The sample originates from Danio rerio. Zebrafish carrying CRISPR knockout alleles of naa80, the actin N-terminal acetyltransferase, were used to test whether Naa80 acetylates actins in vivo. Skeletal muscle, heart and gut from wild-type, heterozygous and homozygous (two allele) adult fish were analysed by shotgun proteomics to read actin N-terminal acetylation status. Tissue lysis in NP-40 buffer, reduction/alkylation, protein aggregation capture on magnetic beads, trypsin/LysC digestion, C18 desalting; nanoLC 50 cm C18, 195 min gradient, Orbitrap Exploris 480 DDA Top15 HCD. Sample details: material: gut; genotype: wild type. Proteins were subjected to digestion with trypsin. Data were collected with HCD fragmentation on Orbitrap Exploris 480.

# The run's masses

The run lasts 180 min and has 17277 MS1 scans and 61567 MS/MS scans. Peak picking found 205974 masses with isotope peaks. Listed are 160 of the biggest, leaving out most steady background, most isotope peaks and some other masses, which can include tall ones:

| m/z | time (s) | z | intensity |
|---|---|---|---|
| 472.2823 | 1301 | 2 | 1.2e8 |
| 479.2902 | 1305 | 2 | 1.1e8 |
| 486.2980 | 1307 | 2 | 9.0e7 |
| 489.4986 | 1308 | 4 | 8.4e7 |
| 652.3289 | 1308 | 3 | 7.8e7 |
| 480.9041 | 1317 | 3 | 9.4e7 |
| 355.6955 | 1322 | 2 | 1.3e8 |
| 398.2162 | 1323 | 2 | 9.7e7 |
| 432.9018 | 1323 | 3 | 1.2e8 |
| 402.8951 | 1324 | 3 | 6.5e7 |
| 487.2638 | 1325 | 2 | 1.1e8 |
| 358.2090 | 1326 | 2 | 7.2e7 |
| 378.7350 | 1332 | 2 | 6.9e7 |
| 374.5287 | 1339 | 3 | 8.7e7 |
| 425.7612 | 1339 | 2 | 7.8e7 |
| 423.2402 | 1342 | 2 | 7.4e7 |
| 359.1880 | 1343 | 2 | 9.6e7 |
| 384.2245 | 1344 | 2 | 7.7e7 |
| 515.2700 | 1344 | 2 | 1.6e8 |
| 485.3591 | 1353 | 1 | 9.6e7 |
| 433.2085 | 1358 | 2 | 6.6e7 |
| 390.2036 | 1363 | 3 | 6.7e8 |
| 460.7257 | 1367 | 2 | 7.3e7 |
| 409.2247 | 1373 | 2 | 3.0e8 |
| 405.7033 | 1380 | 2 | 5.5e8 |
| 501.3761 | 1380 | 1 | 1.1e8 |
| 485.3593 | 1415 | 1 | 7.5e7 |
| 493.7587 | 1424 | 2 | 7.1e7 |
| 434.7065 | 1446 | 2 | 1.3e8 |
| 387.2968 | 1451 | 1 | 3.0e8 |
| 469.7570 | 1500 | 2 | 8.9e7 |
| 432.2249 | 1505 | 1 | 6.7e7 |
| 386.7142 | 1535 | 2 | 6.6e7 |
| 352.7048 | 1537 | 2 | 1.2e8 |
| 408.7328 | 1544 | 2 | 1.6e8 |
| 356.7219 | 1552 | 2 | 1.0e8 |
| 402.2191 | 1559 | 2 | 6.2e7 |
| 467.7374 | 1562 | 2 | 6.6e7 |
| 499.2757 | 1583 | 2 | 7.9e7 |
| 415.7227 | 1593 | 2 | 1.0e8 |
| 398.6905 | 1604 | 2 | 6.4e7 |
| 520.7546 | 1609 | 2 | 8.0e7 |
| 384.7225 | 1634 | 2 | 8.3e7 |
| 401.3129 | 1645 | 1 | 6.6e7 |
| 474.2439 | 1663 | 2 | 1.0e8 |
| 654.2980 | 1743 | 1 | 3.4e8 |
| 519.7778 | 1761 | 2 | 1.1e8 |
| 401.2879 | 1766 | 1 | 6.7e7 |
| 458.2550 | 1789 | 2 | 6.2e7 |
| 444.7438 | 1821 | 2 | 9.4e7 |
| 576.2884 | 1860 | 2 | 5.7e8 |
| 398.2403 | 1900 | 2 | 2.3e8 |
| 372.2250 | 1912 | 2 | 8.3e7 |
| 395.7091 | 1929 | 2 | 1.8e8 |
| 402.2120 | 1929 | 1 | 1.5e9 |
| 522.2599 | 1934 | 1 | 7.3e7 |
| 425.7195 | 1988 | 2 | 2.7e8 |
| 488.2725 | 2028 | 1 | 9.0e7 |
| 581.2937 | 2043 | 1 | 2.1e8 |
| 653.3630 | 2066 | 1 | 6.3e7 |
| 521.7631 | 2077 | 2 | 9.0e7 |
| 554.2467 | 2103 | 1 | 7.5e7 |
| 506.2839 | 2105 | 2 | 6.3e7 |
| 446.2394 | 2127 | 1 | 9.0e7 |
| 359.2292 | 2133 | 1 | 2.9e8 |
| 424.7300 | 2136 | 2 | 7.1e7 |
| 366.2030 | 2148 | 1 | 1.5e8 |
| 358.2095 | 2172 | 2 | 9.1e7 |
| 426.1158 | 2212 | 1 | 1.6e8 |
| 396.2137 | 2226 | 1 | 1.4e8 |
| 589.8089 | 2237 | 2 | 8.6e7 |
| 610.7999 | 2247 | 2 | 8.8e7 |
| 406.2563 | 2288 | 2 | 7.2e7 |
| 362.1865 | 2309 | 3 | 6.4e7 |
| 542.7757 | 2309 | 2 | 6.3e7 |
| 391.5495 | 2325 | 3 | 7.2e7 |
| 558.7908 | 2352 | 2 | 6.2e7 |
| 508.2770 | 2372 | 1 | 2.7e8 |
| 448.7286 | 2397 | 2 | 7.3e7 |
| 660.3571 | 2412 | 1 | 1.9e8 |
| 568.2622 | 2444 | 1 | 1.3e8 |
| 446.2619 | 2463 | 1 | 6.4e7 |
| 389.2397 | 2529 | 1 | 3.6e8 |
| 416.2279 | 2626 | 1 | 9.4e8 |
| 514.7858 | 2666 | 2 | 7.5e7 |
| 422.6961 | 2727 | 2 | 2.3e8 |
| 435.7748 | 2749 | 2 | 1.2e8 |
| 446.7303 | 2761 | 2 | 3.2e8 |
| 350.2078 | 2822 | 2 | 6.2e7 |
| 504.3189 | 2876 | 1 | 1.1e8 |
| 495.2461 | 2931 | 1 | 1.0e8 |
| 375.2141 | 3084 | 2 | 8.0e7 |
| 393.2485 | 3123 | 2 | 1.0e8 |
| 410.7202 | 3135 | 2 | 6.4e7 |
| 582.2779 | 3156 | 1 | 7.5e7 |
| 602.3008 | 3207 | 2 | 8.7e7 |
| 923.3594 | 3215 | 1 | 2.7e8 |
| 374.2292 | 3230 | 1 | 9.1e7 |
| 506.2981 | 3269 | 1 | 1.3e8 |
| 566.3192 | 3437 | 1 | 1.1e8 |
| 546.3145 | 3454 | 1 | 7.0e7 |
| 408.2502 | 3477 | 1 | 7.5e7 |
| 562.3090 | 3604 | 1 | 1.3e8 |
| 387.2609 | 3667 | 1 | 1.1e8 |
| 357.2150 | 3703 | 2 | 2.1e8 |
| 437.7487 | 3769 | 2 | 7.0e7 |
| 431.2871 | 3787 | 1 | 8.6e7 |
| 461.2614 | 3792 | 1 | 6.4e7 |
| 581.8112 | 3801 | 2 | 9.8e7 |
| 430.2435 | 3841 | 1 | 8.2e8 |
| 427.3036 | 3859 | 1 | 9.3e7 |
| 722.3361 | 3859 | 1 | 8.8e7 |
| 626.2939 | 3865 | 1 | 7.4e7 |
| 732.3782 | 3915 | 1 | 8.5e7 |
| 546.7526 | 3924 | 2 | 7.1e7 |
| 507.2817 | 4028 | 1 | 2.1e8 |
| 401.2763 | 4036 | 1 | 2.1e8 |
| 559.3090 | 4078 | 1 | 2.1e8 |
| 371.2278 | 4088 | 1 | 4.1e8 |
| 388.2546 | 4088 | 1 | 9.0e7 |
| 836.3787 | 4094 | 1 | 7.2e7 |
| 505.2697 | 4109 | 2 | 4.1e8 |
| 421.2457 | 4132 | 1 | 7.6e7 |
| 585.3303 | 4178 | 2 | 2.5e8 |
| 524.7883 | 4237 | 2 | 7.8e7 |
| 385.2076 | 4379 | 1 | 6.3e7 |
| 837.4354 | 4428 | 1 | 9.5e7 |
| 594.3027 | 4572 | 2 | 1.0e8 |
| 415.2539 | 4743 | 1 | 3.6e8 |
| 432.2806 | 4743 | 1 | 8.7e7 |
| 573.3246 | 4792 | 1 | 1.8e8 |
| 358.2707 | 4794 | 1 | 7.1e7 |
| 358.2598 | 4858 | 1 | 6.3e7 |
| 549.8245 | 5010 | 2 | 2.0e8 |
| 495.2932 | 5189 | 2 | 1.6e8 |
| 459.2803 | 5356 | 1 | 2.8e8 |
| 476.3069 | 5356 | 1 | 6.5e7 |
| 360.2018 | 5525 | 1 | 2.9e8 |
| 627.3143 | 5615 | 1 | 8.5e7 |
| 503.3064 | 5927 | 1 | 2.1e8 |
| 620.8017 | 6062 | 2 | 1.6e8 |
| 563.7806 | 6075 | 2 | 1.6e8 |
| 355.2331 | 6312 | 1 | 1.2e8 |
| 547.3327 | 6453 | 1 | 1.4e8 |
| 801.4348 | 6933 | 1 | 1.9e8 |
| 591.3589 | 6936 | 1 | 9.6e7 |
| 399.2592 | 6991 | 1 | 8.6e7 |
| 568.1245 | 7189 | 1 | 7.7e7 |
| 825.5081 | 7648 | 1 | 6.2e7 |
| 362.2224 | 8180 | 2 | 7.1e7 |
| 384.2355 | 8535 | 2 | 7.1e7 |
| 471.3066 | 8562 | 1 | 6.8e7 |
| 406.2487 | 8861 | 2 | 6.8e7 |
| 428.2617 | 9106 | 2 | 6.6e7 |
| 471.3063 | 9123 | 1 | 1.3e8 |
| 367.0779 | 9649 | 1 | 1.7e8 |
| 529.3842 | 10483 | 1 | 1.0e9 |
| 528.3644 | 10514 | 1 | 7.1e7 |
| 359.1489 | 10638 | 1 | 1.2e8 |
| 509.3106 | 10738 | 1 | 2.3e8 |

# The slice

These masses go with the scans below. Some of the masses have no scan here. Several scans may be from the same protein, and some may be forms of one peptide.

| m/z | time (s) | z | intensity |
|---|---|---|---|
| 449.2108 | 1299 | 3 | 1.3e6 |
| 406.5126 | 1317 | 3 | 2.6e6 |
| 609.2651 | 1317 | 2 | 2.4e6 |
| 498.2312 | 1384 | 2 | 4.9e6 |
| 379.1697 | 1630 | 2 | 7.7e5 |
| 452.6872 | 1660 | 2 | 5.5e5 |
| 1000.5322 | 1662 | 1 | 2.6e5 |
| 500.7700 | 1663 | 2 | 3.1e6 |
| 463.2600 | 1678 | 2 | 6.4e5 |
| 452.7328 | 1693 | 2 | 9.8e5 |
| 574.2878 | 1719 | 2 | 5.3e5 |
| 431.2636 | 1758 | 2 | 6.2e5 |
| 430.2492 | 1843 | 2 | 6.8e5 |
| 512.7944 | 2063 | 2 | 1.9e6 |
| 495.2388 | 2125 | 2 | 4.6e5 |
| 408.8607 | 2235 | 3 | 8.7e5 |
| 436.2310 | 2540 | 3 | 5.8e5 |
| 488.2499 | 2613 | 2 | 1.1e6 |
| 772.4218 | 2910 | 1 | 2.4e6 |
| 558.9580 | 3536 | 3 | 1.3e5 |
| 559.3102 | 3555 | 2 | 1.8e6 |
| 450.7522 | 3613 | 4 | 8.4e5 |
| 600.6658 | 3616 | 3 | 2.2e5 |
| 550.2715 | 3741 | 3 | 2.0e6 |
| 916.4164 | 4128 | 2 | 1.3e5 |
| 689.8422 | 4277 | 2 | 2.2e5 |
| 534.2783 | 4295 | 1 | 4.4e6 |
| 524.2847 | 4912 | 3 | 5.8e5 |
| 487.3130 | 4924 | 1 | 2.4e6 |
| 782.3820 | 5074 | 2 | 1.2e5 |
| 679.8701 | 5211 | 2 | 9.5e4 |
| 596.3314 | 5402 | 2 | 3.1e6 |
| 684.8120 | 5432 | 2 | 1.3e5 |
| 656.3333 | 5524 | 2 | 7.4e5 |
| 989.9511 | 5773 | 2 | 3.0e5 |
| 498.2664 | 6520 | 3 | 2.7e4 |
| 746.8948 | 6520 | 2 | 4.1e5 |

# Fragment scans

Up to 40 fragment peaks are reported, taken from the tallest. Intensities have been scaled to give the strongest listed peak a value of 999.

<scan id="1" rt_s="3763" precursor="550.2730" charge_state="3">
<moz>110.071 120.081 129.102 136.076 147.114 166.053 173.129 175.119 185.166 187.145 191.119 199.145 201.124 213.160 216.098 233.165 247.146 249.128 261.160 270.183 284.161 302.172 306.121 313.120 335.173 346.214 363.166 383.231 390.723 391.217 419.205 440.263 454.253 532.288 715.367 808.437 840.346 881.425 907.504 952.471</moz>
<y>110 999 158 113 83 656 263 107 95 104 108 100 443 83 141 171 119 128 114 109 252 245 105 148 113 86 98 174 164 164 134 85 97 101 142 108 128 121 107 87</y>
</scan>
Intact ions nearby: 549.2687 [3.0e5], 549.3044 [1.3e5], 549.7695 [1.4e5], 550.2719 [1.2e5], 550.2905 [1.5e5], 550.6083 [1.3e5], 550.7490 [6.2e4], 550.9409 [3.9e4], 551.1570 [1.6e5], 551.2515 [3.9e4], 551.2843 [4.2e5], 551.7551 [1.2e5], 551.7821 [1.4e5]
Peptide: HNKDTIVVVDNTFM(+15.99) 30%; HNKDTLVVVDNTFM(+15.99) 30%; another sequence or form 40%
I/L variants: identical fragment masses.
From: Cystathionine gamma-lyase (cth, F1QPF7), if the peptide is right
Fragment assignments, taking the likeliest candidate: Imm-H (110.071); Imm-F (120.081); y1 (166.053); y2 (313.120); internal NTF (363.166); b8²⁺ (454.253); b7 (808.437); b8 (907.504)

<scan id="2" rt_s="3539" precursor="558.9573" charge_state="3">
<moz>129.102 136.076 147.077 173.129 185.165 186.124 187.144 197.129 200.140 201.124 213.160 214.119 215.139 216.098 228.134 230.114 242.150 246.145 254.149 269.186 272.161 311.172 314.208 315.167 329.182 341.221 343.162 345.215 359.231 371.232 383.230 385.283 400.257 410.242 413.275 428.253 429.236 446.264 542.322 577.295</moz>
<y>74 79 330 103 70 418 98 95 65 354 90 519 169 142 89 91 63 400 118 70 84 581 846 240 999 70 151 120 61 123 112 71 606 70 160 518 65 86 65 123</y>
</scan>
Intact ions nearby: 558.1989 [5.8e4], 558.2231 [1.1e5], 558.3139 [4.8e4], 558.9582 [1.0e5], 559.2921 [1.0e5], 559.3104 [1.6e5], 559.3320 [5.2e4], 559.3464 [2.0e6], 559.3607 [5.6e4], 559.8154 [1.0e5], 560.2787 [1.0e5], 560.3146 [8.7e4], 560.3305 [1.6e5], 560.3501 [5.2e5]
Peptide: KEIENLEEISTVDR 35%; another sequence or form 65%
From: Endoplasmic reticulum protein 44 (erp44, Q6P3G9), if the peptide is right
Fragment assignments: b3 (371.232); y5 (577.295)

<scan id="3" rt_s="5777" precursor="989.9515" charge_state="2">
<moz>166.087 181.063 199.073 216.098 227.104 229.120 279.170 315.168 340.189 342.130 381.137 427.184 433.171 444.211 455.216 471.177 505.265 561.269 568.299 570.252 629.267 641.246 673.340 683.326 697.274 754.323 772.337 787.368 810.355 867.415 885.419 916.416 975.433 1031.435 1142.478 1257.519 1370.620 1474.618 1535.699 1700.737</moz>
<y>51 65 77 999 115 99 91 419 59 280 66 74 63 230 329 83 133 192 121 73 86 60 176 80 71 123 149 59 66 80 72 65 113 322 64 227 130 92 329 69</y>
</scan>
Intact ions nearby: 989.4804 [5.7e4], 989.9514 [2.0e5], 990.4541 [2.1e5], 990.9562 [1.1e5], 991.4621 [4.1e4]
Peptide: SQVEPGDYKPEEDPEIF 90%
From: Phosphatidylinositol transfer protein beta isoform (pitpnb, F1QRW4)
Fragment assignments: y1 (166.087); b2-NH3 (199.073); b2 (216.098); internal EP (227.104); internal VE (229.120); y2 (279.170); b3 (315.168); internal PEI (340.189); internal EDP (342.130); b4-NH3 (427.184); internal PGDY (433.171); b4 (444.211); internal DPEI (455.216); internal PEED (471.177); y4 (505.265); internal PGDYK (561.269); internal PEEDPE (697.274); y8 (975.433); y13 (1535.699); b15 (1700.737)

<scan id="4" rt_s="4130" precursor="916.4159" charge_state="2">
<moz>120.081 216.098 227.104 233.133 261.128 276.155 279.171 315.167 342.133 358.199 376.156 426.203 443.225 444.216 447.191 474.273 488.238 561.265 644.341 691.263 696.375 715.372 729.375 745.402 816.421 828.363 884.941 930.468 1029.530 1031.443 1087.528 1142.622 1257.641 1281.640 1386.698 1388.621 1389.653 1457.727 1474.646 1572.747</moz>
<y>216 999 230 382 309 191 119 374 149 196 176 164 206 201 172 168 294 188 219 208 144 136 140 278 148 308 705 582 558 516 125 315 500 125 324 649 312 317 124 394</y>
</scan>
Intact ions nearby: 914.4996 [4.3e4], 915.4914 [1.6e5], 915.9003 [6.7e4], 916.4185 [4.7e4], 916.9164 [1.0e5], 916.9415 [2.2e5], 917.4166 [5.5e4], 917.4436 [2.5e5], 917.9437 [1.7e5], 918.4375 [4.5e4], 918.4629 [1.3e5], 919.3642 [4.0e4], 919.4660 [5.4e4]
Relative to scan 3, the neutral mass is about 147.07 Da lighter. Recurring here: that scan's b2 and b3. Moved by the same mass: that scan's y4 to 358.199 (y3 here), y8 to 828.363 (y7 here), y13 to 1388.621 (y12 here).
Peptide: SQVEPGDYKPEEDPEI 80%; another sequence or form 20%
From: Phosphatidylinositol transfer protein beta isoform (pitpnb, F1QRW4), if the peptide is right
Fragment assignments: b2 (216.098); b3 (315.167); internal EDP (342.133); y3 (358.199); b4-H2O (426.203); internal PGDYK (561.265); y7 (828.363); y12 (1388.621); b13 (1474.646)

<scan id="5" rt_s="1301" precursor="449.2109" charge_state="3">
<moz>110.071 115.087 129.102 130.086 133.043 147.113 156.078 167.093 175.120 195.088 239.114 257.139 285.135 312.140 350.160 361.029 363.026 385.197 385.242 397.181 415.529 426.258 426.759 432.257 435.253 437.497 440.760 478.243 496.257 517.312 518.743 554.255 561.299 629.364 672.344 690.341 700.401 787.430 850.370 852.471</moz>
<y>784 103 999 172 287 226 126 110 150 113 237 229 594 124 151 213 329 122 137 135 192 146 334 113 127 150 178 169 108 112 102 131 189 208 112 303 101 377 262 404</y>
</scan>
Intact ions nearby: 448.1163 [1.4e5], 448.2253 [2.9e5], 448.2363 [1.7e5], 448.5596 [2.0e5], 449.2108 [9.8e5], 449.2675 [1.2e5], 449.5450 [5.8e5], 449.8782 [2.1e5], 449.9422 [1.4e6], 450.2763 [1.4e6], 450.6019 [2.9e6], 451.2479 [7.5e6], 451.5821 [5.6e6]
Peptide: THASVC(+57.02)EEERK 99%
From: Cystathionine gamma-lyase (cth, F1QPF7)
Fragment assignments: Imm-H (110.071); y1-H2O (129.102); y1-NH3 (130.086); Imm-C(cam) (133.043); y1 (147.113); b2 (239.114); b4 (397.181); y10³⁺ (415.529); y3 (432.257); b5-H2O (478.243); b5 (496.257); y8²⁺ (518.743); y9²⁺ (554.255); y4 (561.299); y5 (690.341); y6 (850.370)

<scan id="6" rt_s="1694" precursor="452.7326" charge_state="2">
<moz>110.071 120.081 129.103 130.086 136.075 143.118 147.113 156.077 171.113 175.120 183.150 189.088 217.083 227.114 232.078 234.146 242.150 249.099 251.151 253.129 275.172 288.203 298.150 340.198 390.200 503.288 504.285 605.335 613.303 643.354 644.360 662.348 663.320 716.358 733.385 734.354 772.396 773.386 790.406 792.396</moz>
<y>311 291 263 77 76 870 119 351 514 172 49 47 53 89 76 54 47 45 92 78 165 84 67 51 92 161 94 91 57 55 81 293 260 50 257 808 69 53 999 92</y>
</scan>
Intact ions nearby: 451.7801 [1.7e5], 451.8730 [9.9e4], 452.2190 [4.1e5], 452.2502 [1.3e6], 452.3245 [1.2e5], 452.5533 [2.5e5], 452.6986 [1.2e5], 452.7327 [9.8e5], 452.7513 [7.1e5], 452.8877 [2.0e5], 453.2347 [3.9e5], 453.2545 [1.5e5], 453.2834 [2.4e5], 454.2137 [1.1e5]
Peptide: AVAC(+57.02)LDGAK 99%
From: a variant or close relative of Cystathionine gamma-lyase (cth, F1QPF7)
Fragment assignments: y1-H2O (129.103); y1-NH3 (130.086); a2 (143.118); y1 (147.113); b2 (171.113); internal AC(+57.02) (232.078); b3 (242.150); y3 (275.172); y4 (390.200); y5 (503.288); y6 (663.320); y7 (734.354)

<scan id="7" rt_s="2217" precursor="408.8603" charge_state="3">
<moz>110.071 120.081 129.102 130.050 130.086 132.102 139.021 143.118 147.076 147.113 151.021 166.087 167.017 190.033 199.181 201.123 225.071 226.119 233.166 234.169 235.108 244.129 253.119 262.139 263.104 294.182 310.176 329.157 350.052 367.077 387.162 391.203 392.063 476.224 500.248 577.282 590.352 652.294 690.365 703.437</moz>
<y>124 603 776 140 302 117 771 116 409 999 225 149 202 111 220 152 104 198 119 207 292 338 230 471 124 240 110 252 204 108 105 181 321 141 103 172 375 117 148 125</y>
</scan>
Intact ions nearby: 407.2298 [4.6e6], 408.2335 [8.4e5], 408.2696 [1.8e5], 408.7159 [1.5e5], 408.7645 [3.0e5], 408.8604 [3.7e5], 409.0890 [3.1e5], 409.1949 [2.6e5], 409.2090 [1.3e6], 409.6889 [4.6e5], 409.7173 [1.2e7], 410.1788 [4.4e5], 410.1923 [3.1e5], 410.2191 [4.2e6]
Peptide: GDRFPDENFK 99%
From: Peptidyl-prolyl cis-trans isomerase (ppib, Q6PBW4)
Fragment assignments: Imm-F (120.081); y1-H2O (129.102); y1-NH3 (130.086); y1 (147.113); y2 (294.182); b3 (329.157); y3-NH3 (391.203); b4 (476.224); y5 (652.294)

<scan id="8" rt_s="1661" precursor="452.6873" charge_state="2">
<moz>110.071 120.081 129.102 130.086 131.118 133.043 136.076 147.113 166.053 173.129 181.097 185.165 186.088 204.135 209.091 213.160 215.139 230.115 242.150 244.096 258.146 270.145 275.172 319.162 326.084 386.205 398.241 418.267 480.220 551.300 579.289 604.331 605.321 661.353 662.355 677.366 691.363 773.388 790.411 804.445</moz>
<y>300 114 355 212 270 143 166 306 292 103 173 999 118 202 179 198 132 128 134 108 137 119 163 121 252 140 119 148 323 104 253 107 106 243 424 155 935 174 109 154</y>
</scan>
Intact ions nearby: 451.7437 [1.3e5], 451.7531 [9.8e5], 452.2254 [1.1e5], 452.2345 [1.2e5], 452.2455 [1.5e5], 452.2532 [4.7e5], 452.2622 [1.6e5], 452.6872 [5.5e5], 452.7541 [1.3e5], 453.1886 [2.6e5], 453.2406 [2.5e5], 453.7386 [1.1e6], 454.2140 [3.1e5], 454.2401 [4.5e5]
Peptide: HGDGIVC(+57.02)M(+15.99) 55%; another sequence or form 45%
From: a variant or close relative of Cystathionine gamma-lyase (cth, F1QPF7), if the peptide is right
Fragment assignments: Imm-H (110.071); Imm-C(cam) (133.043); y1 (166.053); y2 (326.084); b5 (480.220); b6 (579.289)

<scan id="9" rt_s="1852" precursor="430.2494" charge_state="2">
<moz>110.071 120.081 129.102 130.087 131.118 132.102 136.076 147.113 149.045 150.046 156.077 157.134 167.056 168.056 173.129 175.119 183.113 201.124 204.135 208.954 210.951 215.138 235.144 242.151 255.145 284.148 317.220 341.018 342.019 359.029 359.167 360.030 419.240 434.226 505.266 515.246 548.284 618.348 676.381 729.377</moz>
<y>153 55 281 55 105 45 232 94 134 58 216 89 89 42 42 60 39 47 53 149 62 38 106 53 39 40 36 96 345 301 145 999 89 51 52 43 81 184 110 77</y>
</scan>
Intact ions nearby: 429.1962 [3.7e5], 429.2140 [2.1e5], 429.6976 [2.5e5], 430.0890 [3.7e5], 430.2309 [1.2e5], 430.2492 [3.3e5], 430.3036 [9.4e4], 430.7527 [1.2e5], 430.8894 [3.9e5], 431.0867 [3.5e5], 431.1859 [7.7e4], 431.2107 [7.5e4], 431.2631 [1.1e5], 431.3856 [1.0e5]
Peptide: LQLATGEK 90%
From: Peptidyl-prolyl cis-trans isomerase (ppib, Q6PBW4)
Fragment assignments: y1-H2O (129.102); y1-NH3 (130.087); y1 (147.113); b2 (242.151); y4 (434.226); y5 (505.266); y6 (618.348); y7-NH3 (729.377)

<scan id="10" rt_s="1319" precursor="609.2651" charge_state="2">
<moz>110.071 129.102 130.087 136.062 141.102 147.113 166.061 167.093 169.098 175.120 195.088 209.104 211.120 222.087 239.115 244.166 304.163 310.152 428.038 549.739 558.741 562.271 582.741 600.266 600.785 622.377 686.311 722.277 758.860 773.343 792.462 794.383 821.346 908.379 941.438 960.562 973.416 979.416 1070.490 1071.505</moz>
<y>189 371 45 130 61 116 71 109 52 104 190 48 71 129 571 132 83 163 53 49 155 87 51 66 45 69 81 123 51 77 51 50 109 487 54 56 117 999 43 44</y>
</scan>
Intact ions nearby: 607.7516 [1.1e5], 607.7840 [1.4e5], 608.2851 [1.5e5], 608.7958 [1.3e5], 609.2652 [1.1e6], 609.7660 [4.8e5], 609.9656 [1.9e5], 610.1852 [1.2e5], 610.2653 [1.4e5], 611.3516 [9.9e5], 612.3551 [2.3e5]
Compared with scan 5, the neutral mass is about 128.10 Da lighter. Shared peaks include scan 5's b2. Shifted by that mass: that scan's y3 to 304.163 (y2 here), y6 to 722.277 (y5 here).
Peptide: THASVC(+57.02)EEER 99%
From: Cystathionine gamma-lyase (cth, F1QPF7)
Fragment assignments: Imm-H (110.071); y1 (175.120); internal HA (209.104); a2 (211.120); b2 (239.115); y2 (304.163); b3 (310.152); y9-H2O²⁺ (549.739); y9²⁺ (558.741); p-H2O²⁺ (600.266); y5 (722.277); y6 (821.346); y7 (908.379); y8 (979.416)

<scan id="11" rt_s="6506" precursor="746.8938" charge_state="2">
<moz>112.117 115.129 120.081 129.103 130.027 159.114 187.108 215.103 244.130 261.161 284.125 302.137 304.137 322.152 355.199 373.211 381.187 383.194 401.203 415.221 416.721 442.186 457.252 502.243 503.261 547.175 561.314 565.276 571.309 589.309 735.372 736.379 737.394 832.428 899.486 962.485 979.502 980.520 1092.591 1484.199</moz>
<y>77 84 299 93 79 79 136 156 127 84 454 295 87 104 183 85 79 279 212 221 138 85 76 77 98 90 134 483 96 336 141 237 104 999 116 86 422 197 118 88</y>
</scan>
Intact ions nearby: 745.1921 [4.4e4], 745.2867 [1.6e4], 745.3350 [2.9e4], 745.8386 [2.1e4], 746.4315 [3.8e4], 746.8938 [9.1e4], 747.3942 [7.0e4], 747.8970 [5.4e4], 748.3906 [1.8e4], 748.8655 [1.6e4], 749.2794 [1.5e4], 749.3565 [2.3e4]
Peptide: VDSVIFPGLPSHPQ 99%
From: a variant or close relative of Cystathionine gamma-lyase (cth, F1QPF7)
Fragment assignments: Imm-F (120.081); a2 (187.108); b2 (215.103); y2 (244.130); internal IF (261.161); b3-H2O (284.125); b3 (302.137); internal PSH (322.152); internal GLPS (355.199); a4 (373.211); y3 (381.187); b4-H2O (383.194); b4 (401.203); internal DSVI (415.221); y8²⁺ (416.721); y5 (565.276); internal PGLPSH (589.309); y7 (735.372); y8 (832.428); y9-NH3 (962.485); y9 (979.502); y10 (1092.591)

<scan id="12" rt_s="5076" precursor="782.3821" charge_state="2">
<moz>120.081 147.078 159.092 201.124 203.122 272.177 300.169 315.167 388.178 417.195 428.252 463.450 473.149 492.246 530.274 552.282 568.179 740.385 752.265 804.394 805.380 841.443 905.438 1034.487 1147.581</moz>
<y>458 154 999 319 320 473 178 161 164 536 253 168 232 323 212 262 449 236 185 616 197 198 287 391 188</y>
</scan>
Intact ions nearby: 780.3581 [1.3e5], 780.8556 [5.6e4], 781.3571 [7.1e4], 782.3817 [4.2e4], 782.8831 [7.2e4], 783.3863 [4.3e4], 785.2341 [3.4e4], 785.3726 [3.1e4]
Peptide: MVWIETPTNPTM(+15.99)K 90%
From: Cystathionine gamma-lyase (cth, F1QPF7)
Fragment assignments: Imm-W (159.092); a2 (203.122); internal WI-CO (272.177); internal WI (300.169); b3 (417.195); y4-CH4SO (428.252); y4 (492.246); b4 (530.274); y7 (804.394); y8-CH4SO (841.443); y8 (905.438); y9 (1034.487); y10 (1147.581)

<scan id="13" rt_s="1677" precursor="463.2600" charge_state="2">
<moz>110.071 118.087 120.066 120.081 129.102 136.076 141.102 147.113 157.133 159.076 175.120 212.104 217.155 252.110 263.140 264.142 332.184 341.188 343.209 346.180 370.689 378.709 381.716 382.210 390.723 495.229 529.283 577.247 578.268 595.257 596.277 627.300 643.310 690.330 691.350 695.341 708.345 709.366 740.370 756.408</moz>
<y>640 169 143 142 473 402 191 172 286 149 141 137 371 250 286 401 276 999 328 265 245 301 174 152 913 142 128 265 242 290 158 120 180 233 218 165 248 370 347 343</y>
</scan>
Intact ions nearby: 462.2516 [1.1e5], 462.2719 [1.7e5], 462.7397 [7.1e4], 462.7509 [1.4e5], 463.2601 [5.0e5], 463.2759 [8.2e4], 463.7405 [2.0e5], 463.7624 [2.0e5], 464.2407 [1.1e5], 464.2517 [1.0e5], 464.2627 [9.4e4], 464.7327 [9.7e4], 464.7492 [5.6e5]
Peptide: HNKDTIVV 50%; HNKDTLVV 50%
I/L variants: identical fragment masses.
From: Cystathionine gamma-lyase (cth, F1QPF7)
Fragment assignments, taking the likeliest candidate: Imm-H (110.071); y1 (118.087); y2 (217.155); b2 (252.110); b6-H2O²⁺ (346.180); b4 (495.229); b5-H2O (578.268); b5 (596.277); b6-H2O (691.350); b6 (709.366)

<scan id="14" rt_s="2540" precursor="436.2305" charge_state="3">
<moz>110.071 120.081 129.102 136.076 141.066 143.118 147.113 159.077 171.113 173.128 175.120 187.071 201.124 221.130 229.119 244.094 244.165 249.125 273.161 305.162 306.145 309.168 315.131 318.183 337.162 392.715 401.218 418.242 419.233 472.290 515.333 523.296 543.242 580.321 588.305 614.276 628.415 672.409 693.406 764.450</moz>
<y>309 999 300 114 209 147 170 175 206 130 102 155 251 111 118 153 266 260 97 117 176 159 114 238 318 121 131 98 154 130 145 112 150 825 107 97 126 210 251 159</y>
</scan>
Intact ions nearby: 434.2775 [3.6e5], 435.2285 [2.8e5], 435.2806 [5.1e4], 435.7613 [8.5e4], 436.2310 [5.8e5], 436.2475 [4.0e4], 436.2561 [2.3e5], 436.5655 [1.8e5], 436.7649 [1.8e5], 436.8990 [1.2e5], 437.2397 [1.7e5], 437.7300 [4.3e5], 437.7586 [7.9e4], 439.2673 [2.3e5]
Peptide: ADLDQALGAAHPK 99%
From: Cystathionine gamma-lyase (cth, F1QPF7)
Fragment assignments: Imm-H (110.071); y1-H2O (129.102); y1 (147.113); a2 (159.077); b2 (187.071); y2 (244.165); internal DQA (315.131); internal GAAH (337.162); y5 (523.296); b5 (543.242); y6 (580.321); b6 (614.276); y7 (693.406); y8 (764.450)

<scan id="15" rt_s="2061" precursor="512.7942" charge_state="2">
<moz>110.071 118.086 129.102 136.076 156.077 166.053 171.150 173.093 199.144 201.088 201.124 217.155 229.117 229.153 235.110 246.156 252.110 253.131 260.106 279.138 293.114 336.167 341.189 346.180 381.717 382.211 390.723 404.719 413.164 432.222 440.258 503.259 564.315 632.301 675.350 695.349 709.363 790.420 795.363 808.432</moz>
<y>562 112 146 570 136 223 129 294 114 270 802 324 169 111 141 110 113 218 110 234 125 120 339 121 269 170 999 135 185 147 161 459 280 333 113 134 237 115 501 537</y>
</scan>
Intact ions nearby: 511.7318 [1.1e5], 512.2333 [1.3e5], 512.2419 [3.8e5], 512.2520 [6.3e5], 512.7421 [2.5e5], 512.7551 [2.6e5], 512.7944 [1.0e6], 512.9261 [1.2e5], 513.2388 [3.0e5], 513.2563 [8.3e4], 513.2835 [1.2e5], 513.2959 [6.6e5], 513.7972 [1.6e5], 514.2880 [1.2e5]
Peptide: HNKDTIVVV 50%; HNKDTLVVV 50%
I/L variants: identical fragment masses.
From: Cystathionine gamma-lyase (cth, F1QPF7)
Fragment assignments, taking the likeliest candidate: Imm-H (110.071); y1 (118.086); y2-H2O (199.144); y2 (217.155); b2 (252.110); b6-H2O²⁺ (346.180); b7²⁺ (404.719); b6 (709.363); b7-H2O (790.420); b7 (808.432)

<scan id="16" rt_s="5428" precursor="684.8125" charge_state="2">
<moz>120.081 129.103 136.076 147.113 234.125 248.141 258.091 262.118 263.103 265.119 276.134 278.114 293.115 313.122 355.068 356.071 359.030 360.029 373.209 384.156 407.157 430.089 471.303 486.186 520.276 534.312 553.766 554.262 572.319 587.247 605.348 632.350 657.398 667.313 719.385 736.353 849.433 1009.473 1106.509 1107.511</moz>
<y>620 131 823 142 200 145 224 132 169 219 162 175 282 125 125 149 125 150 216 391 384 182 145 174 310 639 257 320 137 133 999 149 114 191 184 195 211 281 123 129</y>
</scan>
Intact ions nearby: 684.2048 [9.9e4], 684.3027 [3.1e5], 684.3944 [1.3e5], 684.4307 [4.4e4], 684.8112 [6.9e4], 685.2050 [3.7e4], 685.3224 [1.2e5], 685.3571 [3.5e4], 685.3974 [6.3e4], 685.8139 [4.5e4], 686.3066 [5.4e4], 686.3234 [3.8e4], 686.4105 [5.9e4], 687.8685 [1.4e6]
Peptide: FDPC(+57.02)ITDFPEK 99%
From: Sorting nexin-17 (snx17, Q5RID7)
Fragment assignments: Imm-F (120.081); y1-H2O (129.103); y1 (147.113); b2 (263.103); y3 (373.209); y4 (520.276); y9²⁺ (553.766); internal PC(+57.02)ITD (587.247); y6 (736.353); y7 (849.433); y8 (1009.473); y9 (1106.509); y9+i (1107.511)

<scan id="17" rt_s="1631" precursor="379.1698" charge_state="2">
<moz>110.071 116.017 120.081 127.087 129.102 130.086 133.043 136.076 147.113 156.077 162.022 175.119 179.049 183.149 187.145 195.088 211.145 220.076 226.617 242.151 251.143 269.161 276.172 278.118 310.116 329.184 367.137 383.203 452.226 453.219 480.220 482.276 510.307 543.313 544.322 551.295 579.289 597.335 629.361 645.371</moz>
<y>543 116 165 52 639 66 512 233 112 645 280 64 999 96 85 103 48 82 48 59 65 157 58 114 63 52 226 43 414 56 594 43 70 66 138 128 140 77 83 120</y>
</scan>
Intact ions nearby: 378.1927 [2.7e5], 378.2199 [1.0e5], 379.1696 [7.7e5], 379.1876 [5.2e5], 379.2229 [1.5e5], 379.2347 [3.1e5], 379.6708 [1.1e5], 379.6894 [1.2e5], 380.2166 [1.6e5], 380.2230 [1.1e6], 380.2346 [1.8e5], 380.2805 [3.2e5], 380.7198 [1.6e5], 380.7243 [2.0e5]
Peptide: HGDGIVC(+57.02) 98%
From: a variant or close relative of Cystathionine gamma-lyase (cth, F1QPF7)
Fragment assignments: Imm-H (110.071); Imm-C(cam) (133.043); y1 (179.049); b2 (195.088); y2 (278.118); b3 (310.116); b4 (367.137); a5 (452.226); b5 (480.220); a6 (551.295); b6 (579.289)

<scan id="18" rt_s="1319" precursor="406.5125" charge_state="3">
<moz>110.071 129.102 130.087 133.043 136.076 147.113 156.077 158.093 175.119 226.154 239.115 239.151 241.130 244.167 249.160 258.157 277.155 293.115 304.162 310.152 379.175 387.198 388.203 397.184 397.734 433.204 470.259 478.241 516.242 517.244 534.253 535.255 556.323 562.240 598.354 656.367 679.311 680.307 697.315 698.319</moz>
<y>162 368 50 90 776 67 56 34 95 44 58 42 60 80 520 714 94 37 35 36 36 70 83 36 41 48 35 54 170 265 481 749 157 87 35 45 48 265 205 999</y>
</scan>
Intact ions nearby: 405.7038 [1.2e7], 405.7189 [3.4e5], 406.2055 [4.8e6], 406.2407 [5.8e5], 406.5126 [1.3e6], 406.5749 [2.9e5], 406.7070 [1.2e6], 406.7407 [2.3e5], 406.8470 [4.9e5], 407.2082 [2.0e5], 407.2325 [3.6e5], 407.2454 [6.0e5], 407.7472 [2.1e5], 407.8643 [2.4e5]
The same neutral mass as scan 10, at another charge and at about the same time. The peaks in common include scan 10's b2, b3, y1 and y2.
Peptide: THASVC(+57.02)EEER 90%
From: Cystathionine gamma-lyase (cth, F1QPF7)
Fragment assignments: Imm-H (110.071); Imm-C(cam) (133.043); y1-NH3 (158.093); y1 (175.119); b2 (239.115); y2 (304.162); b3 (310.152); b4-H2O (379.175); b4 (397.184); y3 (433.204); b5-H2O (478.241)

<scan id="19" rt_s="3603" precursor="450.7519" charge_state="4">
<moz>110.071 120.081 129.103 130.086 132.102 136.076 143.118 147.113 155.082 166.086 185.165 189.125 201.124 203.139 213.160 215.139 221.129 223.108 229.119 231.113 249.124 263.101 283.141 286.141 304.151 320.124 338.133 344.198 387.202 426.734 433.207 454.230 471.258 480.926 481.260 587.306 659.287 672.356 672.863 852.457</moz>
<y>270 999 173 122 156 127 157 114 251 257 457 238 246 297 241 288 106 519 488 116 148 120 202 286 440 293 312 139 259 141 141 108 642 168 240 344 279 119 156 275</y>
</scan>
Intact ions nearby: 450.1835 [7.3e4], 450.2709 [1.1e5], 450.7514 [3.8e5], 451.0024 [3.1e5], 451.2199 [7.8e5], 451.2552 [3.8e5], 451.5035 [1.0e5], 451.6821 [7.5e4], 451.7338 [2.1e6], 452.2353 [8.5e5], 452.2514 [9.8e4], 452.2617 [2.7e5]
Peptide: VIFPGLPSHPQHELTK 90%
From: Cystathionine gamma-lyase (cth, F1QPF7)
Fragment assignments: Imm-H (110.071); Imm-F (120.081); y1-H2O (129.103); y1-NH3 (130.086); y1 (147.113); a2 (185.165); b2 (213.160); y7²⁺ (426.734); y13³⁺ (480.926); y13³⁺+i (481.260); y10²⁺ (587.306); y12²⁺ (672.356); y12²⁺+i (672.863); y7 (852.457)

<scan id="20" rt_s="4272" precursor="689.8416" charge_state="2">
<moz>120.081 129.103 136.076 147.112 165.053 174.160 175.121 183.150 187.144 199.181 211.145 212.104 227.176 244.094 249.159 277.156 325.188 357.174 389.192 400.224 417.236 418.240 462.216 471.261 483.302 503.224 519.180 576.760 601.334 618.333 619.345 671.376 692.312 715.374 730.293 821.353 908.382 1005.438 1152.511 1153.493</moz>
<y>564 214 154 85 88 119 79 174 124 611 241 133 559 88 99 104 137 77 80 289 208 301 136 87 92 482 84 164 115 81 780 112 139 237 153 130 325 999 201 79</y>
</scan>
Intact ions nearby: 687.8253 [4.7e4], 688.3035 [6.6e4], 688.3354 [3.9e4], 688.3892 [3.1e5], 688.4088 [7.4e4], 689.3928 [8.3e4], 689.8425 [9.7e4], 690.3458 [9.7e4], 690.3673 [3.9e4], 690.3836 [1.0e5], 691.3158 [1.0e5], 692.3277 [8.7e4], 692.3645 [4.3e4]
Peptide: LLFPSETEADEK 99%
From: Peptidyl-prolyl cis-trans isomerase (ppib, Q6PBW4)
Fragment assignments: Imm-F (120.081); y1-H2O (129.103); y1 (147.112); a2 (199.181); b2 (227.176); y4 (462.216); y9²⁺ (503.224); y10²⁺ (576.760); y6 (692.312); y7 (821.353); y8 (908.382); y9 (1005.438); y10 (1152.511)

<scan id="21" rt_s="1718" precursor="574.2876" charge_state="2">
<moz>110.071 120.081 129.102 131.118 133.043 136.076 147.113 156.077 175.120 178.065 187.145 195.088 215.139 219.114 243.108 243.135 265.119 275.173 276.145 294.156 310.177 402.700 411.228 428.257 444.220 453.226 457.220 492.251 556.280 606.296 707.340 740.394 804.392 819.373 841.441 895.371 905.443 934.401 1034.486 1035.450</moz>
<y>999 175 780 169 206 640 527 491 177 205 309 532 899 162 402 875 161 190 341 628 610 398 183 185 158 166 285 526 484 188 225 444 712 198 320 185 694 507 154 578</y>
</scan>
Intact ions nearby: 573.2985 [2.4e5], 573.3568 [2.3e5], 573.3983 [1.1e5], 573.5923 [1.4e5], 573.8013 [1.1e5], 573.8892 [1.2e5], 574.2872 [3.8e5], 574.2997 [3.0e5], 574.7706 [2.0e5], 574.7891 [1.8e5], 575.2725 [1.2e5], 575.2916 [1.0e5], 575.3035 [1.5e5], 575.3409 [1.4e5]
Against scan 12, the neutral mass is about 416.19 Da lighter. The peaks in common include that scan's y4, y7, y8 and y9.
Peptide: IETPTNPTM(+15.99)K 99%
From: Cystathionine gamma-lyase (cth, F1QPF7)
Fragment assignments: y1-H2O (129.102); y1 (147.113); a2 (215.139); b2 (243.135); y7²⁺ (402.700); y8-H2O²⁺ (444.220); y8²⁺ (453.226); y4 (492.251); y5 (606.296); y6 (707.340); y7-CH4SO (740.394); y7 (804.392); y8-CH4SO (841.441); y8 (905.443); y9 (1034.486)

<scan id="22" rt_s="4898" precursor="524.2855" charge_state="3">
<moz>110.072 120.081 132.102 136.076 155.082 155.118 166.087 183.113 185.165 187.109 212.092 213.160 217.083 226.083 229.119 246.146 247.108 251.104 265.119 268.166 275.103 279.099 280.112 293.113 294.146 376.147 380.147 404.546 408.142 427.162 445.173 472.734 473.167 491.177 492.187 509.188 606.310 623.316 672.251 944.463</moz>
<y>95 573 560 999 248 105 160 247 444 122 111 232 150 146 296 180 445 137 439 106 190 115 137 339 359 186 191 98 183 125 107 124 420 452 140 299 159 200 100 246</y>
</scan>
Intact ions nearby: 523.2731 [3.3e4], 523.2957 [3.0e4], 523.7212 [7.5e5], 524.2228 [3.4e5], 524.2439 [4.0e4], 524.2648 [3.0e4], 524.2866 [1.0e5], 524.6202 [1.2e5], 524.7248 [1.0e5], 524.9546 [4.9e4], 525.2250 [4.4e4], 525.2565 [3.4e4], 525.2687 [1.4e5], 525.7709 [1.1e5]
Relative to scan 19, this peptide measures about 229.14 Da lighter. Shared peaks include that scan's b2. Shifted by that mass, divided by the ion's charge: that scan's y7 to 623.316 (y5 here), y10²⁺ to 472.734 (y8²⁺ here), y13³⁺ to 404.546 (y11³⁺ here).
Peptide: VIFPGLPSHPQHEL 80%; another sequence or form 20%
From: Cystathionine gamma-lyase (cth, F1QPF7), if the peptide is right
Fragment assignments: Imm-H (110.072); Imm-F (120.081); y1 (132.102); a2 (185.165); b2 (213.160); internal PGL (268.166); y11³⁺ (404.546); y8²⁺ (472.734); y11²⁺ (606.310); y5 (623.316); y8 (944.463)

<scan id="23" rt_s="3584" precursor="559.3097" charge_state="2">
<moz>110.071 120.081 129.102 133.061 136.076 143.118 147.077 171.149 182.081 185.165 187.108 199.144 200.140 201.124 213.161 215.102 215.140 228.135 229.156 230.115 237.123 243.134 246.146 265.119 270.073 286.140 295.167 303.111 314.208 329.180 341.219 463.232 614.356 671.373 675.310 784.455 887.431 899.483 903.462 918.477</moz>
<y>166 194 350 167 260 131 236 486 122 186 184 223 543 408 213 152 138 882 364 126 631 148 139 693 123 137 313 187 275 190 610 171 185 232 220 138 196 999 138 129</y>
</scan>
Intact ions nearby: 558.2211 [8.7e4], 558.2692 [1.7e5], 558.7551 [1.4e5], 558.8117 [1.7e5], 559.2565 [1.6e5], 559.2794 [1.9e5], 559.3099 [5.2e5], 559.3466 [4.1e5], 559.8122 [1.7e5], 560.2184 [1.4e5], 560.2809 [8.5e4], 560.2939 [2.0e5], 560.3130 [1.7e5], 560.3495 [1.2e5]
Peptide: KVASEVGLDIS 80%; another sequence or form 20%
From: Cystathionine gamma-lyase (cth, F1QPF7), if the peptide is right
Fragment assignments: y2-H2O (201.124); b6 (614.356); b7 (671.373); b8 (784.455); b9 (899.483)

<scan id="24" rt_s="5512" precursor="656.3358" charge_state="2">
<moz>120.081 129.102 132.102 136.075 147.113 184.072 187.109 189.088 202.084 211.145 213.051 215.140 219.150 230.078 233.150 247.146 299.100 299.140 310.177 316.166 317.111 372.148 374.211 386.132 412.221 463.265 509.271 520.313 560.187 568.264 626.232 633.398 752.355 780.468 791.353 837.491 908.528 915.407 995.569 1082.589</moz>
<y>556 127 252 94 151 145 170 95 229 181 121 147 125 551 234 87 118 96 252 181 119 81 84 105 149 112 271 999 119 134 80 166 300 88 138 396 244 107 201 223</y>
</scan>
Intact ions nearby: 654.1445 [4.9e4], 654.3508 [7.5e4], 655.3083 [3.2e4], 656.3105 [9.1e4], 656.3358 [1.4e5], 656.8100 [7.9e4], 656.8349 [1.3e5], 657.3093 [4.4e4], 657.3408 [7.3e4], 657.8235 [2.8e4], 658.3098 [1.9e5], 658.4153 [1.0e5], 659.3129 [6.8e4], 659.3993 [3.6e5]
Peptide: NDSSAGFLPIYK 99%
From: Cystathionine gamma-lyase (cth, F1QPF7)
Fragment assignments: Imm-F (120.081); y1-H2O (129.102); Imm-Y (136.075); y1 (147.113); a2 (202.084); internal LP (211.145); b2-NH3 (213.051); b2 (230.078); b3-H2O (299.100); y2 (310.177); b3 (317.111); internal PIY (374.211); b4-H2O (386.132); y4 (520.313); y5 (633.398); y6 (780.468); y7 (837.491); y8 (908.528); y9 (995.569); y10 (1082.589)

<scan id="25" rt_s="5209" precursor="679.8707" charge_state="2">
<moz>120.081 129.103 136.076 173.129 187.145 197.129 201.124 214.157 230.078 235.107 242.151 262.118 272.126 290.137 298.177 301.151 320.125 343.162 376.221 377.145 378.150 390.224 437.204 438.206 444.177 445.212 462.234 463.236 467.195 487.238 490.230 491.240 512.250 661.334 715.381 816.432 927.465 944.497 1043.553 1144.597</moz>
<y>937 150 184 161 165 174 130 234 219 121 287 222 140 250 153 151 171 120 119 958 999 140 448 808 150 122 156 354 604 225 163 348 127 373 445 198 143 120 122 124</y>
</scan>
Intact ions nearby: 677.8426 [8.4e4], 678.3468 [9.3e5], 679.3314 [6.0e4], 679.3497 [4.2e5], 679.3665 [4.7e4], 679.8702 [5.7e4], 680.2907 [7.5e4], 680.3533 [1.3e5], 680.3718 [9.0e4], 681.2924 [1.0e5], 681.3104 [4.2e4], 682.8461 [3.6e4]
Peptide: ITTVQTPWLDGK 90%
From: Peptidyl-prolyl cis-trans isomerase (ppib, Q6PBW4)
Fragment assignments: y1-H2O (129.103); a2 (187.145); b2-H2O (197.129); b3-H2O (298.177); y3-H2O (301.151); y6 (715.381); y7 (816.432); y8-NH3 (927.465); y8 (944.497); y9 (1043.553); y10 (1144.597)

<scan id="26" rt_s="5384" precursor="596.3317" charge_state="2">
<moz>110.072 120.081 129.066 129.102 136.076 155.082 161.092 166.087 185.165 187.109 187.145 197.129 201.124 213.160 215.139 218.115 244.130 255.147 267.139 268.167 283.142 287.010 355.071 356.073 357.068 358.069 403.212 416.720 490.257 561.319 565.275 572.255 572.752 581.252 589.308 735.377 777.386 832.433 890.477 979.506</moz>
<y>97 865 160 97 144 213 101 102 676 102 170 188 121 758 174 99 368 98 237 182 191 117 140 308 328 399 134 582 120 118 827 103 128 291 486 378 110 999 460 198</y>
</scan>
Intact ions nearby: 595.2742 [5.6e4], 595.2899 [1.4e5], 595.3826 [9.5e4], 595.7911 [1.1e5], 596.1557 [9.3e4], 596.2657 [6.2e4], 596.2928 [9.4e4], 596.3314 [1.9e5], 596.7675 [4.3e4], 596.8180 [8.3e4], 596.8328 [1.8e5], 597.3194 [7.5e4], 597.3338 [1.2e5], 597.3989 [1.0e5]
Compared with scan 11, this peptide measures about 301.12 Da lighter. Recurring here: that scan's y2, y5, y7, y8, y8²⁺ and y9.
Peptide: VIFPGLPSHPQ 99%
From: Cystathionine gamma-lyase (cth, F1QPF7)
Fragment assignments: Imm-H (110.072); Imm-F (120.081); y1-H2O (129.066); internal PG (155.082); a2 (185.165); b2 (213.160); y2 (244.130); internal PGL (268.167); y5²⁺ (283.142); y8²⁺ (416.720); y9²⁺ (490.257); y5 (565.275); internal PGLPSH (589.308); y7 (735.377); y8 (832.433); y9 (979.506)

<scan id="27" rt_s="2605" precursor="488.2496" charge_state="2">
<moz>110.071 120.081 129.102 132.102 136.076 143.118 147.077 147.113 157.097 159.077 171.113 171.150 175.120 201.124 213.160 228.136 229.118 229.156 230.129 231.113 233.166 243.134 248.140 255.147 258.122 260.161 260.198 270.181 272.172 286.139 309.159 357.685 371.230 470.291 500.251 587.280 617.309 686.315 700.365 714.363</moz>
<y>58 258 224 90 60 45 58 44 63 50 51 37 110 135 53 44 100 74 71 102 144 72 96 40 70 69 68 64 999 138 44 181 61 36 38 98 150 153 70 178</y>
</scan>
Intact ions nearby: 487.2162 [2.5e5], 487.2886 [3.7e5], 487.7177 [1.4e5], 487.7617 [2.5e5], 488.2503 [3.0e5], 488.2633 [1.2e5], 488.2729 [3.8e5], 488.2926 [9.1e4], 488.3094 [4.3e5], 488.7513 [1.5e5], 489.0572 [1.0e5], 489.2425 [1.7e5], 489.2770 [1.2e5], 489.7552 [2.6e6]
Peptide: QFLEADPR 98%
From: Cystathionine gamma-lyase (cth, F1QPF7)
Fragment assignments: Imm-F (120.081); y1 (175.120); internal LE (243.134); a2 (248.140); y2-NH3 (255.147); b2-H2O (258.122); y2 (272.172); b4-H2O (500.251); y5 (587.280); b6-H2O (686.315); y6 (700.365)

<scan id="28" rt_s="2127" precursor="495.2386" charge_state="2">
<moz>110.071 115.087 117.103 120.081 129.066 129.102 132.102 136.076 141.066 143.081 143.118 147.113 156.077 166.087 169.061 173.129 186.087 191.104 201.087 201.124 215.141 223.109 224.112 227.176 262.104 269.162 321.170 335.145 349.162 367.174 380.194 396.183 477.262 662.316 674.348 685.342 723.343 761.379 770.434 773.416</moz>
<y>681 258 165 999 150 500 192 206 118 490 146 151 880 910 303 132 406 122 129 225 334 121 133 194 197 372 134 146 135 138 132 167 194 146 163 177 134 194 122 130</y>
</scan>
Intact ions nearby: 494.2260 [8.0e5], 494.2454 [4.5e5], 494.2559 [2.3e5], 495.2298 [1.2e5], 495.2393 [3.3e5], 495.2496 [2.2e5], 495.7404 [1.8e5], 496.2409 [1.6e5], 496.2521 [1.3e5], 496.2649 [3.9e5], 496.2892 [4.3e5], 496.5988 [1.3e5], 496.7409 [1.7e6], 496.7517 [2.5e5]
Peptide: GQLEHASTF 50%; another sequence or form 50%
From: a variant or close relative of Cystathionine gamma-lyase (cth, F1QPF7), if the peptide is right
Fragment assignments: Imm-H (110.071); Imm-F (120.081); y1 (166.087); b2-NH3 (169.061); b2 (186.087); internal LEH (380.194); b7 (723.343)

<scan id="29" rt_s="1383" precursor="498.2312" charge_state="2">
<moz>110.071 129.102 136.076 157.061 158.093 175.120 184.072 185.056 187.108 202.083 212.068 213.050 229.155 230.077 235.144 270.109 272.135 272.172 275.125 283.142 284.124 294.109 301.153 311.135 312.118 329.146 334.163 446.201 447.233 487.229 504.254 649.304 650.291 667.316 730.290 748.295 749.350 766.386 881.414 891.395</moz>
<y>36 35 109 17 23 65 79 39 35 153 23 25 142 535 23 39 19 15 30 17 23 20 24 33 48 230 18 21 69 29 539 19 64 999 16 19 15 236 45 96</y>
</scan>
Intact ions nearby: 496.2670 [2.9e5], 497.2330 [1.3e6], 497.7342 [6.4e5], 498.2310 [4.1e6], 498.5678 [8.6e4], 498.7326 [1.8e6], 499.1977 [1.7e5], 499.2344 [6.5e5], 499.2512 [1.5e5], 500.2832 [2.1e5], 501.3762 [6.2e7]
Peptide: NDVYGGTNR 99%
From: Cystathionine gamma-lyase (cth, F1QPF7)
Fragment assignments: Imm-Y (136.076); y1-NH3 (158.093); y1 (175.120); a2 (202.083); b2-H2O (212.068); b2-NH3 (213.050); b2 (230.077); y2-NH3 (272.135); a3 (301.153); b3-H2O (311.135); b3-NH3 (312.118); b3 (329.146); y6²⁺ (334.163); y4 (447.233); y5-NH3 (487.229); y5 (504.254); y6-H2O (649.304); y6-NH3 (650.291); y6 (667.316); y7 (766.386); y8 (881.414)

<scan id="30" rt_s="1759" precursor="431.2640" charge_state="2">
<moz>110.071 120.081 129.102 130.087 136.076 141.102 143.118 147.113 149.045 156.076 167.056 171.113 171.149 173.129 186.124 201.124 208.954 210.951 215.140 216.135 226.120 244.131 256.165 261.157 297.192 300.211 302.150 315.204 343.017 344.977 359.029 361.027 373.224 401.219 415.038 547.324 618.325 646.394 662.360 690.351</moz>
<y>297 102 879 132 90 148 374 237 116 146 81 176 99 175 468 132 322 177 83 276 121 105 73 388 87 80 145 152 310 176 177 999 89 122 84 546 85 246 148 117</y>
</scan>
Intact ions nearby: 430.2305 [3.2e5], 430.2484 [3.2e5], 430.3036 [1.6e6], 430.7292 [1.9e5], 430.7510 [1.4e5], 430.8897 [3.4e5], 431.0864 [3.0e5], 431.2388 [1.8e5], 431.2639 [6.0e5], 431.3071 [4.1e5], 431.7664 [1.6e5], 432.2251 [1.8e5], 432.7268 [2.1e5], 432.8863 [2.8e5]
Peptide: SKVPGFVK 90%
From: Phosphatidylinositol transfer protein beta isoform (pitpnb, F1QRW4)
Fragment assignments: Imm-F (120.081); y1-H2O (129.102); y1-NH3 (130.087); y1 (147.113); b2 (216.135); b3-H2O (297.192); internal PGF (302.150); b3 (315.204); internal VPGF (401.219); y5 (547.324); y6 (646.394)

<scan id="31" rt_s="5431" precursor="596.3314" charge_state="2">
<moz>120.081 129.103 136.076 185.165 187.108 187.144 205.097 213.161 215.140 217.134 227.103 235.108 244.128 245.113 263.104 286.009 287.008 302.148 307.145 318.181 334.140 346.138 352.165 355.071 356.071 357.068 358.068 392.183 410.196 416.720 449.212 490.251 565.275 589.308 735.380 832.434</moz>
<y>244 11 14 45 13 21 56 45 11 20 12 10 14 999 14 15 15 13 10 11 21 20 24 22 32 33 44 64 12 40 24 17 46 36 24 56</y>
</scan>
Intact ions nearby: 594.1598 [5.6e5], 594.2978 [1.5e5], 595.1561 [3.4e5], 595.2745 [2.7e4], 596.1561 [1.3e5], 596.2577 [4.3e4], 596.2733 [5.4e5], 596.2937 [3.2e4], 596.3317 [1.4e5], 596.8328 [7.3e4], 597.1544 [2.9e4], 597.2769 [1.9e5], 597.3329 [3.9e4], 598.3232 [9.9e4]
Same precursor as scan 26. Recurring here: that scan's b2, y2, y5, y7, y8, y8²⁺ and y9²⁺.
Peptide: VIFPGLPSHPQ 99%
From: Cystathionine gamma-lyase (cth, F1QPF7)
Fragment assignments: Imm-F (120.081); a2 (185.165); b2 (213.161); y2-NH3 (227.103); y2 (244.128); y8²⁺ (416.720); y9²⁺ (490.251); y5 (565.275); internal PGLPSH (589.308); y7 (735.380); y8 (832.434)

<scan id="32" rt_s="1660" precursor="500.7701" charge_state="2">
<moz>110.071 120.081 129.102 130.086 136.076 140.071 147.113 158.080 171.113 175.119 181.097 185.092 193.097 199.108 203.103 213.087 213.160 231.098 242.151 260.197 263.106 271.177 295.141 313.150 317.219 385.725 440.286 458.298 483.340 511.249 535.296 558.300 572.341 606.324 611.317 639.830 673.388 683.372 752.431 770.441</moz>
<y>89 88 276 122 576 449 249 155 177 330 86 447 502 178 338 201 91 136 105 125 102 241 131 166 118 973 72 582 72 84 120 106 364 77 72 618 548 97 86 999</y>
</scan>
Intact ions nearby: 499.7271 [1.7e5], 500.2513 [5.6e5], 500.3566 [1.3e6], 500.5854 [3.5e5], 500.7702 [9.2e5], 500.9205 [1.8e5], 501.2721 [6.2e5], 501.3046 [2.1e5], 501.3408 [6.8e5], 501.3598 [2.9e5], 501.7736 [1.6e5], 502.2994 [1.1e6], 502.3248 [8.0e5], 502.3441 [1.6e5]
Peptide: ETPTNPTLK 99%
From: a variant or close relative of Cystathionine gamma-lyase (cth, F1QPF7)
Fragment assignments: y1-H2O (129.102); y1-NH3 (130.086); y1 (147.113); internal TP-CO (171.113); internal TP-H2O (181.097); internal TP (199.108); a2 (203.103); b2-H2O (213.087); b2 (231.098); y2 (260.197); internal PTN-H2O (295.141); internal PTN (313.150); y7²⁺ (385.725); y4-H2O (440.286); y4 (458.298); internal PTNPT (511.249); y5 (572.341); y6 (673.388); y7-H2O (752.431); y7 (770.441)

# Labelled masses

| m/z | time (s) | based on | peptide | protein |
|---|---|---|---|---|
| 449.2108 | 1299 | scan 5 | THASVC(+57.02)EEERK | cth |
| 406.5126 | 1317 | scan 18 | THASVC(+57.02)EEER | cth |
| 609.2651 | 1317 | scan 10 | THASVC(+57.02)EEER | cth |
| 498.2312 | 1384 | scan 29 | NDVYGGTNR | cth |
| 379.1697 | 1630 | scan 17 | HGDGIVC(+57.02) | a variant or close relative of cth |
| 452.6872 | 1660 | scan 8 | HGDGIVC(+57.02)M(+15.99) (uncertain) | a variant or close relative of cth, if the peptide is right |
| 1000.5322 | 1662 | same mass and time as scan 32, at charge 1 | ETPTNPTLK | a variant or close relative of cth |
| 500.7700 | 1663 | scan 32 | ETPTNPTLK | a variant or close relative of cth |
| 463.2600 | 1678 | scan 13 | HNKDTIVV (I or L uncertain) | cth |
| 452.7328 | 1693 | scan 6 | AVAC(+57.02)LDGAK | a variant or close relative of cth |
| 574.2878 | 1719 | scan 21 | IETPTNPTM(+15.99)K | cth |
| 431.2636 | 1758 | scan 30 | SKVPGFVK | pitpnb |
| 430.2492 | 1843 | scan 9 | LQLATGEK | ppib |
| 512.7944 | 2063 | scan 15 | HNKDTIVVV (I or L uncertain) | cth |
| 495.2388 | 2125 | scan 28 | GQLEHASTF (uncertain) | a variant or close relative of cth, if the peptide is right |
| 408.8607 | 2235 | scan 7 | GDRFPDENFK | ppib |
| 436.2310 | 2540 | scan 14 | ADLDQALGAAHPK | cth |
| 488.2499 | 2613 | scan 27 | QFLEADPR | cth |
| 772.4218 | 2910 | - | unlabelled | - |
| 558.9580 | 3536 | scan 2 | KEIENLEEISTVDR (only a guess) | erp44, if the peptide is right |
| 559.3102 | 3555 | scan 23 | KVASEVGLDIS (uncertain) | cth, if the peptide is right |
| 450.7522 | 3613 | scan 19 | VIFPGLPSHPQHELTK | cth |
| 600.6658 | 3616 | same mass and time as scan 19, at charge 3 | VIFPGLPSHPQHELTK | cth |
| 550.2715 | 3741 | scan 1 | HNKDTIVVVDNTFM(+15.99) (only a guess) | cth, if the peptide is right |
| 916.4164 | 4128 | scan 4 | SQVEPGDYKPEEDPEI (uncertain) | pitpnb, if the peptide is right |
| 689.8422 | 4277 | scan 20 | LLFPSETEADEK | ppib |
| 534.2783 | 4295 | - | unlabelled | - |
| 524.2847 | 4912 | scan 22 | VIFPGLPSHPQHEL (uncertain) | cth, if the peptide is right |
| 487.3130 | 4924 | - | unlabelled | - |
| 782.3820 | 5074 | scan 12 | MVWIETPTNPTM(+15.99)K | cth |
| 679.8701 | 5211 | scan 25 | ITTVQTPWLDGK | ppib |
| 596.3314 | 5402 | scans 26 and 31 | VIFPGLPSHPQ | cth |
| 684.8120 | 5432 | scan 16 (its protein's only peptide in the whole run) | FDPC(+57.02)ITDFPEK | snx17 (rests on one peptide) |
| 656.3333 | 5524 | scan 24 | NDSSAGFLPIYK | cth |
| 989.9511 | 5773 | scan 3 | SQVEPGDYKPEEDPEIF | pitpnb |
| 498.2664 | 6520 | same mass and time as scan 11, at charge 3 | VDSVIFPGLPSHPQ | a variant or close relative of cth |
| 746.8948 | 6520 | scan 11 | VDSVIFPGLPSHPQ | a variant or close relative of cth |

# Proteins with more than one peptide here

- Scans 3 and 30: 2 peptides of Phosphatidylinositol transfer protein beta isoform (pitpnb, F1QRW4). These scans cover residues 66-73 and 147-163 of its 272 residues. Scan 4 may belong here too.
- Scans 5, 6, 10, 11, 12, 13, 14, 15, 17, 18, 19, 21, 24, 26, 27, 29, 31 and 32: 16 peptides of Cystathionine gamma-lyase (cth, F1QPF7) or of its close relatives. Scans 1, 8, 22, 23 and 28 may belong here too.
- Scans 7, 9, 20 and 25: 4 peptides of Peptidyl-prolyl cis-trans isomerase (ppib, Q6PBW4). These scans cover residues 25-36, 77-84, 120-129 and 154-165 of its 216 residues.